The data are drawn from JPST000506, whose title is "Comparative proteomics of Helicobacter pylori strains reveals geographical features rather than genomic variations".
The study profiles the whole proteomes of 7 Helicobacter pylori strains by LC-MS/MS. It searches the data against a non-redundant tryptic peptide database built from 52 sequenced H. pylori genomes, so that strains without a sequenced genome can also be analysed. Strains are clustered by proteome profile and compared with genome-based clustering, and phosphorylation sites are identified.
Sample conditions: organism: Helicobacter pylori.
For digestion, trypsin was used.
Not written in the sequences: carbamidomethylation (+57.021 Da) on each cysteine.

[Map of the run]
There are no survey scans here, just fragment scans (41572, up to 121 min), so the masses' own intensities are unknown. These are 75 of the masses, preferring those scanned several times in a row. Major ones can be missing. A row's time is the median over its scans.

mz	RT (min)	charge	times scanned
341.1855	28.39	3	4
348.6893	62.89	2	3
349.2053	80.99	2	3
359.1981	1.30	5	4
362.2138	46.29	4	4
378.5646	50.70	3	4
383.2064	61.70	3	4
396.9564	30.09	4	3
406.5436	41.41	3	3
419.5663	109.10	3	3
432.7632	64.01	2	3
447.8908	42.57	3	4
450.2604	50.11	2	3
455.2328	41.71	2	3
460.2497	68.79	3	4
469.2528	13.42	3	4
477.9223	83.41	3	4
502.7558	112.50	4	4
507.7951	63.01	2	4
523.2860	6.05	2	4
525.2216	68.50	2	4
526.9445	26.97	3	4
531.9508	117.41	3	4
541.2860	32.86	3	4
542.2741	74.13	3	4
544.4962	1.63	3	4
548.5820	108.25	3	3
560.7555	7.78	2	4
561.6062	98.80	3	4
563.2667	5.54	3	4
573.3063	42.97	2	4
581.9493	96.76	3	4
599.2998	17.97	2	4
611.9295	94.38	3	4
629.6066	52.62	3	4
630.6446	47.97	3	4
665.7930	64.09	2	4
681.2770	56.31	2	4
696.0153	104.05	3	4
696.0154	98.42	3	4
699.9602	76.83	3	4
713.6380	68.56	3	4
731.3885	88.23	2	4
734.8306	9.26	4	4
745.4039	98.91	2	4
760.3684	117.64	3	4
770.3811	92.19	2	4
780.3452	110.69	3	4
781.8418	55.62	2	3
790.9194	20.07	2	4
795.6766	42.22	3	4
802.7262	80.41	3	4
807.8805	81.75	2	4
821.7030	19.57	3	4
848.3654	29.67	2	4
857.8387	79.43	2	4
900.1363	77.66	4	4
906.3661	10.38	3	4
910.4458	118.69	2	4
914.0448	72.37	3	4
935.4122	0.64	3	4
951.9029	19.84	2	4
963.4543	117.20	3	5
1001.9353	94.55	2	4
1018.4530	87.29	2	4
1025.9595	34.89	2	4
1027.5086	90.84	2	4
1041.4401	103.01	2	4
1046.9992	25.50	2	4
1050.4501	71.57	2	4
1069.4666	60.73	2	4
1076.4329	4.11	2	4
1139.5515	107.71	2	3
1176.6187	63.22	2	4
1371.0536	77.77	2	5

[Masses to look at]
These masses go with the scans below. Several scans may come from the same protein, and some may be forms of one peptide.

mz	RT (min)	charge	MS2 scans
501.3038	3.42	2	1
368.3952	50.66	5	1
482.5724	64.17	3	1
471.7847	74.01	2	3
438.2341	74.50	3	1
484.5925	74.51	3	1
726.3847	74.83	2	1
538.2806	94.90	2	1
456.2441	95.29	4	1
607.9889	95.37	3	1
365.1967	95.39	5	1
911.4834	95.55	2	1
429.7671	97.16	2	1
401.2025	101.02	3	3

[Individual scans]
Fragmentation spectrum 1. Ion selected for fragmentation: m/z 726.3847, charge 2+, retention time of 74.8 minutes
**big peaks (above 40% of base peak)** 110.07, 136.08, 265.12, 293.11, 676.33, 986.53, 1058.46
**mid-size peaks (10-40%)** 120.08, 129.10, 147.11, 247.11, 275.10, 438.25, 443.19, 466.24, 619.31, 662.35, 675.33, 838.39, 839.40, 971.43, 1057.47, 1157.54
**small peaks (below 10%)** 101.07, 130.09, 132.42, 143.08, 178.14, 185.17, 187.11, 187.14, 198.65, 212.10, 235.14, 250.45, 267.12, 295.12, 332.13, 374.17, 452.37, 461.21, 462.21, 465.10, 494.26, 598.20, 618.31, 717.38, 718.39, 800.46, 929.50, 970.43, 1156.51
Fragment assignments: 101.07 Q immonium; 110.07 H immonium; 120.08 F immonium; 129.10 y1-H2O; 130.09 y1-NH3; 147.11 y1; 438.25 a4; 466.24 b4; 494.26 y4; 662.35 y6; 717.38 precursor-H2O^2; 986.53 y9
Putative IDs: {"LSQHPLNPAAFEK": "90%"}

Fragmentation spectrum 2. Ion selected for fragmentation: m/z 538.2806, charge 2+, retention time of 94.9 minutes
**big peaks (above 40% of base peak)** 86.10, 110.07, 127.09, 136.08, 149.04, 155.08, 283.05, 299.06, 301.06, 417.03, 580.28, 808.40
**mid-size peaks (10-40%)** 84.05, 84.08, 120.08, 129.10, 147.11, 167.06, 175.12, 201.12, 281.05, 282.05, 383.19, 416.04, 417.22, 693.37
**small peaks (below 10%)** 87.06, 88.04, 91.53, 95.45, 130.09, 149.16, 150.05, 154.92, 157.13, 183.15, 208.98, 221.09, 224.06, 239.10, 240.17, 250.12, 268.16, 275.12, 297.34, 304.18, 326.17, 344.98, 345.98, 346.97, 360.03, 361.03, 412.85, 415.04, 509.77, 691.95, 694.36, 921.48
Fragment assignments: 84.05 Q-NH3 immonium; 86.10 L/I immonium; 87.06 N immonium; 88.04 D immonium; 127.09 a2; 136.08 Y immonium; 155.08 b2; 175.12 y1; 240.17 a3; 268.16 b3; 326.17 PLD internal; 383.19 b4; 417.22 y3; 509.77 y8^2; 580.28 y4; 693.37 y5; 808.40 y6; 921.48 y7
Putative IDs: {"GPLDIYQNR": "99%"}

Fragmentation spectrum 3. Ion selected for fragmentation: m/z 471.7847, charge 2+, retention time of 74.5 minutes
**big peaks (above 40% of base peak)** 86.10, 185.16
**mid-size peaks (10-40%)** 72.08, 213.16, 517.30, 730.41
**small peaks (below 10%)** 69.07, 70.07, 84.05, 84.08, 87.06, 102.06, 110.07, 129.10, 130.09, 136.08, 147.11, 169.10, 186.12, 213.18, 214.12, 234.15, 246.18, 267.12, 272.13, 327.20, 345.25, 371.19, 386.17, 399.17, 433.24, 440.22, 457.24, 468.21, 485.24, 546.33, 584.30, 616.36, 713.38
Fragment assignments: 72.08 V immonium; 84.08 K-NH3 immonium; 86.10 L/I immonium; 87.06 N immonium; 129.10 y1-H2O; 130.09 y1-NH3; 147.11 y1; 185.16 a2; 186.12 VN-CO internal; 213.16 b2; 214.12 VN internal; 246.18 y2; 272.13 VGD internal; 327.20 b3; 345.25 y3; 371.19 VGDV internal; 386.17 NVGD internal; 517.30 y5; 616.36 y6; 713.38 y7-NH3; 730.41 y7
Putative IDs: {"IVNVGDVVK": "99%"}

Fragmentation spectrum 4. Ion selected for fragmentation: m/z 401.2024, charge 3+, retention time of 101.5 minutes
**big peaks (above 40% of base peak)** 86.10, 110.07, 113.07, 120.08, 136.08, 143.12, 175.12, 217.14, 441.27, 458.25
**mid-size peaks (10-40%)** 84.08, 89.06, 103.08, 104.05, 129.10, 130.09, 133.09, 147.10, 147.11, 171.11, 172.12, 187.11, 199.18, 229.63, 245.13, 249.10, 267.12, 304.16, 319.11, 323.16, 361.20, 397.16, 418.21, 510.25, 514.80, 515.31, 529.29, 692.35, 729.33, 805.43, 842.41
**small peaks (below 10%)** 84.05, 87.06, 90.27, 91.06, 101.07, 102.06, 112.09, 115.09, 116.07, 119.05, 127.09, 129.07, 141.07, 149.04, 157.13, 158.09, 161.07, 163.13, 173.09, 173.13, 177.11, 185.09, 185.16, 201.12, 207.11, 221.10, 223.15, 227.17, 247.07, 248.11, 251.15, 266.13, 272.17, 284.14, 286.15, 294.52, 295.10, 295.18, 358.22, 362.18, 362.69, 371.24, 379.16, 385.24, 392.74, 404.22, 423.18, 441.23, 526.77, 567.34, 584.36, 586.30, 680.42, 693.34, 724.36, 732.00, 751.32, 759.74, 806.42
Fragment assignments: 84.05 Q-NH3 immonium; 86.10 L/I immonium; 101.07 Q immonium; 104.05 M immonium; 110.07 H immonium; 112.09 R-NH3 immonium; 136.08 Y immonium; 158.09 y1-NH3; 175.12 y1; 229.63 y3^2; 361.20 y2; 397.16 b3; 458.25 y3; 510.25 b4; 529.29 y4; 692.35 y5; 805.43 y6
Putative IDs: {"MQHLYAPWR": "99%"}

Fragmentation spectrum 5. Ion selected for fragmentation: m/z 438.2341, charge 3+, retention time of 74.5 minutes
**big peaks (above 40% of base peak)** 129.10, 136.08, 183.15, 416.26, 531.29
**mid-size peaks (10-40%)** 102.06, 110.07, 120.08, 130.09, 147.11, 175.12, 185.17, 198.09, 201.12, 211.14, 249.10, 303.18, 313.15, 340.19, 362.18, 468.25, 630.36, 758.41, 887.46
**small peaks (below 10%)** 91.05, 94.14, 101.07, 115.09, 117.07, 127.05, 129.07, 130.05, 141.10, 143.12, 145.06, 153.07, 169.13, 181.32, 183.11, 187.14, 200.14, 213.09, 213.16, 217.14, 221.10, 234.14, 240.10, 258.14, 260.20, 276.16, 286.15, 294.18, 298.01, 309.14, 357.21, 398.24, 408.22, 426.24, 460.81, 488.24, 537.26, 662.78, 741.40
Fragment assignments: 101.07 Q immonium; 102.06 E immonium; 117.07 a2; 127.05 b2-H2O; 145.06 b2; 175.12 y1; 198.09 b3-H2O; 286.15 y2-NH3; 303.18 y2; 313.15 b4; 340.19 PIE internal; 408.22 b5-H2O; 416.26 y3; 426.24 b5; 468.25 PIEQ internal; 531.29 y4; 537.26 b6-H2O; 630.36 y5; 741.40 y6-NH3; 758.41 y6; 887.46 y7
Putative IDs: {"GSAPIEQVDLQR": "99%"}

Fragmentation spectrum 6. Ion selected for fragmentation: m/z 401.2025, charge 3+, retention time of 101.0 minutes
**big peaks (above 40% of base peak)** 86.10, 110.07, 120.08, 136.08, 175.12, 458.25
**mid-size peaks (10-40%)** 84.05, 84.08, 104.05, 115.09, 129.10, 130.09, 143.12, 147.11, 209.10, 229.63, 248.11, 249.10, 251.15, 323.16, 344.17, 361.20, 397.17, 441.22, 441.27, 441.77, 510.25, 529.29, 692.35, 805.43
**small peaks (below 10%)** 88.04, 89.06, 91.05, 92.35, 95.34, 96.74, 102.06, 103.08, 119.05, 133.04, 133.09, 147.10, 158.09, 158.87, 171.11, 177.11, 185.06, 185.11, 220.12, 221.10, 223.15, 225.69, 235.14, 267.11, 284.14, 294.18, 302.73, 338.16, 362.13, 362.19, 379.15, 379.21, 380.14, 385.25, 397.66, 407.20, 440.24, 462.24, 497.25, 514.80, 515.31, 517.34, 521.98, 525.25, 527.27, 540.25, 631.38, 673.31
Same precursor as scan 4. Recurring here: scan 4's b3, b4, y1, y2, y3, y3^2, y4 and y5.
Fragment assignments: 84.05 Q-NH3 immonium; 86.10 L/I immonium; 104.05 M immonium; 110.07 H immonium; 136.08 Y immonium; 158.09 y1-NH3; 175.12 y1; 223.15 HL-CO internal; 229.63 y3^2; 251.15 HL internal; 284.14 PW internal; 344.17 y2-NH3; 361.20 y2; 379.15 b3-H2O; 379.21 QHL internal; 380.14 b3-NH3; 397.17 b3; 440.24 y3-H2O; 441.22 y3-NH3; 458.25 y3; 510.25 b4; 527.27 y8-NH3^2; 529.29 y4; 673.31 b5; 692.35 y5
Putative IDs: {"MQHLYAPWR": "99%"}

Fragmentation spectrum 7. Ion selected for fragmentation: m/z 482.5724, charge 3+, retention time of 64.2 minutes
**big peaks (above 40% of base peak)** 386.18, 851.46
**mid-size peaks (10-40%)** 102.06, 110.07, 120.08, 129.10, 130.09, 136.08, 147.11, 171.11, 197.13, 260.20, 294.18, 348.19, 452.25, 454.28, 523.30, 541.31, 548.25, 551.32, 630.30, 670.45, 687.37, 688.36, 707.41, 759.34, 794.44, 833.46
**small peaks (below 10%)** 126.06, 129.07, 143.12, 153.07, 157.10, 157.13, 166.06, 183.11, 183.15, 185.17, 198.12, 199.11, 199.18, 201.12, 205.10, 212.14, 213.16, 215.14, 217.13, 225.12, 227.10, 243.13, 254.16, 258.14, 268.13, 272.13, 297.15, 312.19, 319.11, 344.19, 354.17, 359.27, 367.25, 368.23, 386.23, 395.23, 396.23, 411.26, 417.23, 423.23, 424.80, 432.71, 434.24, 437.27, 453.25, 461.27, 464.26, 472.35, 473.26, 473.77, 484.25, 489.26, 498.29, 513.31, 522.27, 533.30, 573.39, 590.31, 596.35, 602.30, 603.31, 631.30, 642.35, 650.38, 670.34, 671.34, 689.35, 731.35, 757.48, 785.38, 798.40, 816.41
Fragment assignments: 102.06 E immonium; 120.08 F immonium; 129.10 y1-H2O; 130.09 y1-NH3; 147.11 y1; 272.13 b2; 344.19 y6^2; 348.19 y3; 386.18 b3; 461.27 y4; 590.31 y5; 602.30 a5; 630.30 b5; 670.34 y6-NH3; 687.37 y6; 731.35 a6; 759.34 b6; 798.40 y7-H2O; 816.41 y7
Putative IDs: {"RDNPFEPEINSK": "99%"}

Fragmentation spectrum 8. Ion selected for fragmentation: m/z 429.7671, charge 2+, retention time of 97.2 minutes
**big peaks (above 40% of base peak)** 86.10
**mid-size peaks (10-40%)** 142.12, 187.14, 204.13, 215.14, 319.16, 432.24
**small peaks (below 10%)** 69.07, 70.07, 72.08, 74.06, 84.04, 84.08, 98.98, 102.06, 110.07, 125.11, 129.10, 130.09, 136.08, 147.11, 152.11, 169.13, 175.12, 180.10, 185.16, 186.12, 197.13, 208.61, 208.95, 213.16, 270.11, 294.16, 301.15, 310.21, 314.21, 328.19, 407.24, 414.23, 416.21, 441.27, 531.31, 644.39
Fragment assignments: 72.08 V immonium; 74.06 T immonium; 84.08 K-NH3 immonium; 86.10 L/I immonium; 129.10 y1-H2O; 130.09 y1-NH3; 147.11 y1; 185.16 LV-CO internal; 186.12 y2-H2O; 187.14 a2; 197.13 b2-H2O; 204.13 y2; 213.16 LV internal; 215.14 b2; 301.15 y3-H2O; 310.21 b3-H2O; 314.21 TLV internal; 319.16 y3; 328.19 VLD internal; 414.23 y4-H2O; 432.24 y4; 441.27 LVLD internal; 531.31 y5; 644.39 y6
Putative IDs: {"ITLVLDGK": "99%"}

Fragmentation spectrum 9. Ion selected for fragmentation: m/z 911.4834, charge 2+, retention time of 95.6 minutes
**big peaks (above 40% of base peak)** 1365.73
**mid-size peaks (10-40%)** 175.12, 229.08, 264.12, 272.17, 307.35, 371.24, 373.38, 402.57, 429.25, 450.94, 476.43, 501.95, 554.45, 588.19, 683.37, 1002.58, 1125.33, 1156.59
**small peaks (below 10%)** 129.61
Fragment assignments: 175.12 y1; 272.17 y2; 371.24 y3; 683.37 y11^2; 1002.58 y8; 1365.73 y11
Putative IDs: {"SAGAGIPEHLHMHLVPR": "90%"}

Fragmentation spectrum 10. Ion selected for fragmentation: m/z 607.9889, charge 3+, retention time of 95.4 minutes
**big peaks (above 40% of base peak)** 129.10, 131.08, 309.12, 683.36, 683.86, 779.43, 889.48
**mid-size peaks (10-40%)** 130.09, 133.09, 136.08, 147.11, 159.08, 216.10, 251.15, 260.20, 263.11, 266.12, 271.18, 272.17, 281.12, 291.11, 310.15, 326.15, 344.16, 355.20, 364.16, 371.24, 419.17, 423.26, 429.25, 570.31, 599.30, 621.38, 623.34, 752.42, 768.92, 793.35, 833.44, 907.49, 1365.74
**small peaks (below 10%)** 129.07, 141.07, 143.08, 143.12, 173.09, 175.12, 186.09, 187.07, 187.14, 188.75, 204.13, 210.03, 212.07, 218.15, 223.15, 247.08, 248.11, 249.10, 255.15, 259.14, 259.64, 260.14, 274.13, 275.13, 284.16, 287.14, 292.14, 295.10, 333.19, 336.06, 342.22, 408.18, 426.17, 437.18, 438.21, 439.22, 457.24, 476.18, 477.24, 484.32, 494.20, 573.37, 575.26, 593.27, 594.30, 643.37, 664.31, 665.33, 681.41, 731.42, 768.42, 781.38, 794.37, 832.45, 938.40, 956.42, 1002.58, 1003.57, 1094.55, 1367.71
The same neutral mass as scan 9, in a different charge state and at about the same time. The peaks in common include scan 9's y1, y2, y3, y8, y11 and y11^2.
Fragment assignments: 131.08 a2; 141.07 b2-H2O; 159.08 b2; 175.12 y1; 186.09 GAG internal; 216.10 b3; 255.15 y2-NH3; 259.14 a4; 272.17 y2; 287.14 b4; 326.15 b5-H2O; 344.16 b5; 364.16 PEH internal; 371.24 y3; 429.25 a6; 439.22 b6-H2O; 457.24 b6; 477.24 IPEH internal; 484.32 y4; 570.31 y9^2; 621.38 y5; 665.33 b8-H2O; 683.36 y11^2; 683.86 y11^2 M+1; 752.42 y6; 768.42 y13^2; 832.45 y15^2; 889.48 y7; 1002.58 y8; 1365.74 y11
Putative IDs: {"SAGAGIPEHLHMHLVPR": "99%"}

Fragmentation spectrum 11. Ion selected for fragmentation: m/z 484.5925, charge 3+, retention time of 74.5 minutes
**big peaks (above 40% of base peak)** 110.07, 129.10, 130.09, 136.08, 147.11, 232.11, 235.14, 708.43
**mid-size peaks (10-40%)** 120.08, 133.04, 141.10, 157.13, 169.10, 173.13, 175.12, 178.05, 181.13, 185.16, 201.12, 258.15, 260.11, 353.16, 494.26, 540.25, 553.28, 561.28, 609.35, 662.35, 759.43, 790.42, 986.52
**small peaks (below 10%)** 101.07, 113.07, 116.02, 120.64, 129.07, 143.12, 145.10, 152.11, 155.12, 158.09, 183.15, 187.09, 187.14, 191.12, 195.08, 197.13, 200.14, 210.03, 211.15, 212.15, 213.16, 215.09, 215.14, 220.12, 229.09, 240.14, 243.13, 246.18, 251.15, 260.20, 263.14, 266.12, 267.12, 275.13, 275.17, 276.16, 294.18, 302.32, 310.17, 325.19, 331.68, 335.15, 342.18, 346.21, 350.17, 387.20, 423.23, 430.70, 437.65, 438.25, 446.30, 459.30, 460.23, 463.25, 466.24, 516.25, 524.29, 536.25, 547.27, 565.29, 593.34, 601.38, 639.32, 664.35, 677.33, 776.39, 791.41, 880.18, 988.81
Same neutral mass as scan 1, at another charge and at about the same time. Shared peaks include scan 1's b4, y1, y4, y6 and y9.
Fragment assignments: 101.07 Q immonium; 110.07 H immonium; 120.08 F immonium; 129.10 y1-H2O; 130.09 y1-NH3; 147.11 y1; 173.13 a2; 201.12 b2; 240.14 PAA internal; 258.15 y2-H2O; 276.16 y2; 331.68 y6^2; 335.15 SQH-H2O internal; 353.16 SQH internal; 387.20 b7-NH3^2; 423.23 y3; 438.25 a4; 466.24 b4; 494.26 y4; 516.25 PAAFE internal; 565.29 y5; 662.35 y6; 776.39 y7; 790.42 b7; 986.52 y9
Putative IDs: {"LSQHPLNPAAFEK": "99%"}

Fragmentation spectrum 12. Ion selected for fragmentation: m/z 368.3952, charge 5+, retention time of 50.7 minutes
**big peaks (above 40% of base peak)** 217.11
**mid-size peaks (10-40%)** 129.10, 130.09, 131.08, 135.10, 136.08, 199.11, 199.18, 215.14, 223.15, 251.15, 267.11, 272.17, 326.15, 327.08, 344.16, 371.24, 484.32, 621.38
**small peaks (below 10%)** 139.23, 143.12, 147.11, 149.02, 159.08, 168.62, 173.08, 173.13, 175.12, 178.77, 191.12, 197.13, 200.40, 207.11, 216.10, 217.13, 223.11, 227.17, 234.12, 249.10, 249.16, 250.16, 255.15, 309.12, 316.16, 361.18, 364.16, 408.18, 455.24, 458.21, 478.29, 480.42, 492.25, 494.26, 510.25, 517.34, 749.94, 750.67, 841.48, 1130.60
Relative to scan 9, this peptide measures about 15.99 Da heavier. Recurring here: that scan's y1, y2 and y3.
Fragment assignments: 131.08 a2; 159.08 b2; 175.12 y1; 216.10 b3; 255.15 y2-NH3; 272.17 y2; 326.15 b5-H2O; 344.16 b5; 364.16 PEH internal; 371.24 y3; 484.32 y4; 621.38 y5; 841.48 y7-CH4SO
Putative IDs: {"SAGAGIPEHLHM[Oxidation]HLVPR": "99%"}

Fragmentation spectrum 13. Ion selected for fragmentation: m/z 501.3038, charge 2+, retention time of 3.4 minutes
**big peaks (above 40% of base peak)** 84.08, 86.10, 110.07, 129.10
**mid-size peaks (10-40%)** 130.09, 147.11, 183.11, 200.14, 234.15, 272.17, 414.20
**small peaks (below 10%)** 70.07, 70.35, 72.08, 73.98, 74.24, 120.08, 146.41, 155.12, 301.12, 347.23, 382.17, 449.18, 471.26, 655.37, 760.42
Fragment assignments: 84.08 K-NH3 immonium; 86.10 L/I immonium; 129.10 y1-H2O; 130.09 y1-NH3; 147.11 y1; 234.15 y2; 347.23 y3; 414.20 LNDA internal; 471.26 b4; 655.37 b6; 760.42 y7
Putative IDs: {"KLNDALISK": "99%"}

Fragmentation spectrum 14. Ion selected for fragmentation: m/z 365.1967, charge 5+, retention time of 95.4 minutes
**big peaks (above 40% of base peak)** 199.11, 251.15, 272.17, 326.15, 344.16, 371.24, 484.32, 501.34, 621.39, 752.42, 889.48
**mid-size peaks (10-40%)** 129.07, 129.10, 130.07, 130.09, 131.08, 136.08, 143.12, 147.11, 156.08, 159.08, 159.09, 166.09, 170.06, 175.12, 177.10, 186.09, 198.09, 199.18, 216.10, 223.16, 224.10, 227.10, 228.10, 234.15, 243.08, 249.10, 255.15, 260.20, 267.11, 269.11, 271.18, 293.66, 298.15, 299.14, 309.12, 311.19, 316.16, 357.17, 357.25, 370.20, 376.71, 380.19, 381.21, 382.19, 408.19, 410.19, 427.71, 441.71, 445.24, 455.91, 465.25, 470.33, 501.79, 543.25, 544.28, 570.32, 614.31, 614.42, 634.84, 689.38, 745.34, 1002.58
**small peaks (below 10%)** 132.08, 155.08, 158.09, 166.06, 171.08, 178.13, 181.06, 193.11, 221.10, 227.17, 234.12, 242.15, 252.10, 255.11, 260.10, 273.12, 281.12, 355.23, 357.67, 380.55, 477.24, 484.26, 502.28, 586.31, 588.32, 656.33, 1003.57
Same neutral mass as scan 10, in a different charge state and at about the same time. Shared peaks include that scan's y1, y2, y3, y4, y5, y6, y7 and y9^2.
Fragment assignments: 129.07 AG internal; 131.08 a2; 158.09 y1-NH3; 159.08 b2; 175.12 y1; 186.09 GAG internal; 198.09 b3-H2O; 199.11 PE-CO internal; 216.10 b3; 223.16 HL-CO internal; 227.10 PE internal; 242.15 AGI internal; 249.10 EH-H2O internal; 251.15 HL internal; 255.15 y2-NH3; 267.11 EH internal; 269.11 HM internal; 272.17 y2; 311.19 y5^2; 316.16 a5; 326.15 b5-H2O; 344.16 b5; 371.24 y3; 376.71 y6^2; 380.19 EHL internal; 380.55 y9^3; 382.19 LHM internal; 445.24 y7^2; 455.91 y11^3; 477.24 IPEH internal; 484.32 y4; 501.79 y8^2; 570.32 y9^2; 614.31 PEHLH internal; 621.39 y5; 634.84 y10^2; 745.34 PEHLHM internal; 752.42 y6; 889.48 y7
Putative IDs: {"SAGAGIPEHLHMHLVPR": "98%"}

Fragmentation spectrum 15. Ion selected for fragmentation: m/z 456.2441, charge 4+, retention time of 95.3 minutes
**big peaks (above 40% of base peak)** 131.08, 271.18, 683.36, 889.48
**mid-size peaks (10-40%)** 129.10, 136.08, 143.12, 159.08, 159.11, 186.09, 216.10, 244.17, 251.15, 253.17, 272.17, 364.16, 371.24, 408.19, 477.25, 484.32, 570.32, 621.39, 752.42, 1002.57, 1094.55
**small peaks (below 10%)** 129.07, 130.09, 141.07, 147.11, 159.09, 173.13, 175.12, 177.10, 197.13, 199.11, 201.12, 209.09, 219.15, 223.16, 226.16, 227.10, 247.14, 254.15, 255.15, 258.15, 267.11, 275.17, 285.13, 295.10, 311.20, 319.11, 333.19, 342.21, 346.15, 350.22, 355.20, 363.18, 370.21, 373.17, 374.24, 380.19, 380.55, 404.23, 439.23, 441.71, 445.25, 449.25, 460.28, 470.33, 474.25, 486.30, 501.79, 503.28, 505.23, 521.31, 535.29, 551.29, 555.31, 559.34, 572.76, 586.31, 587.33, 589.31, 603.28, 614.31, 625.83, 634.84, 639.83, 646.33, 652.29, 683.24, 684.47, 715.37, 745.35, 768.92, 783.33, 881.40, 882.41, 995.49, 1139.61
The same neutral mass as scan 14, at another charge and at about the same time. Recurring here: scan 14's y5^2, y6, y7, y7^2, y8^2, y9^2, y9^3 and y10^2.
Fragment assignments: 129.07 AG internal; 131.08 a2; 141.07 b2-H2O; 159.08 b2; 175.12 y1; 186.09 GAG internal; 197.13 VP internal; 199.11 PE-CO internal; 209.09 PE-H2O internal; 216.10 b3; 223.16 HL-CO internal; 227.10 PE internal; 251.15 HL internal; 255.15 y2-NH3; 267.11 EH internal; 272.17 y2; 311.20 y5^2; 346.15 PEH-H2O internal; 350.22 HLV internal; 364.16 PEH internal; 371.24 y3; 380.19 EHL internal; 380.55 y9^3; 439.23 b6-H2O; 445.25 y7^2; 477.25 IPEH internal; 484.32 y4; 501.79 y8^2; 555.31 y15^3; 570.32 y9^2; 614.31 PEHLH internal; 621.39 y5; 625.83 y10-H2O^2; 634.84 y10^2; 683.36 y11^2; 745.35 PEHLHM internal; 752.42 y6; 889.48 y7; 1002.57 y8
Putative IDs: {"SAGAGIPEHLHMHLVPR": "99%"}

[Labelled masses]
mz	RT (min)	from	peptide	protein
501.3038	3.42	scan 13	KLNDALISK	gpsA
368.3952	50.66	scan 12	SAGAGIPEHLHM[Oxidation]HLVPR	AP-4-A phosphorylase (A0AAD1G3W8)
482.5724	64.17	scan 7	RDNPFEPEINSK	AMIN domain-containing protein (A0A7K1NY26)
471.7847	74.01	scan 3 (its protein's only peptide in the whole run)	IVNVGDVVK	acpP (rests on one peptide)
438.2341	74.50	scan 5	GSAPIEQVDLQR	gpsA
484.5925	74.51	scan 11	LSQHPLNPAAFEK	AMIN domain-containing protein (A0A7K1NY26)
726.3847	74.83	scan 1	LSQHPLNPAAFEK	AMIN domain-containing protein (A0A7K1NY26)
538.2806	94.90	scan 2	GPLDIYQNR	AMIN domain-containing protein (A0A7K1NY26)
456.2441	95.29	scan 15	SAGAGIPEHLHMHLVPR	AP-4-A phosphorylase (A0AAD1G3W8)
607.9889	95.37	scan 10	SAGAGIPEHLHMHLVPR	AP-4-A phosphorylase (A0AAD1G3W8)
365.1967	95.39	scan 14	SAGAGIPEHLHMHLVPR	AP-4-A phosphorylase (A0AAD1G3W8)
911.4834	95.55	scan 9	SAGAGIPEHLHMHLVPR	AP-4-A phosphorylase (A0AAD1G3W8)
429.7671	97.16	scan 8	ITLVLDGK	a variant or close relative of AMIN domain-containing protein (A0A7K1NY26)
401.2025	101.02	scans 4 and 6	MQHLYAPWR	AP-4-A phosphorylase (A0AAD1G3W8)

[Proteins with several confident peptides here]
- Scans 1, 2, 7, 8 and 11: 4 peptides of AMIN domain-containing protein (F7218_00085, A0A7K1NY26) or of its close relatives.
- Scans 4, 6, 9, 10, 12, 14 and 15: 2 peptides of AP-4-A phosphorylase (HPATCC43504_00940, A0AAD1G3W8). These scans cover residues 1-9 and 108-124 of its 161 residues.
- Scans 5 and 13: 2 peptides of Glycerol-3-phosphate dehydrogenase [NAD(P)+] (gpsA, O25614). These scans cover residues 39-59 of its 312 residues.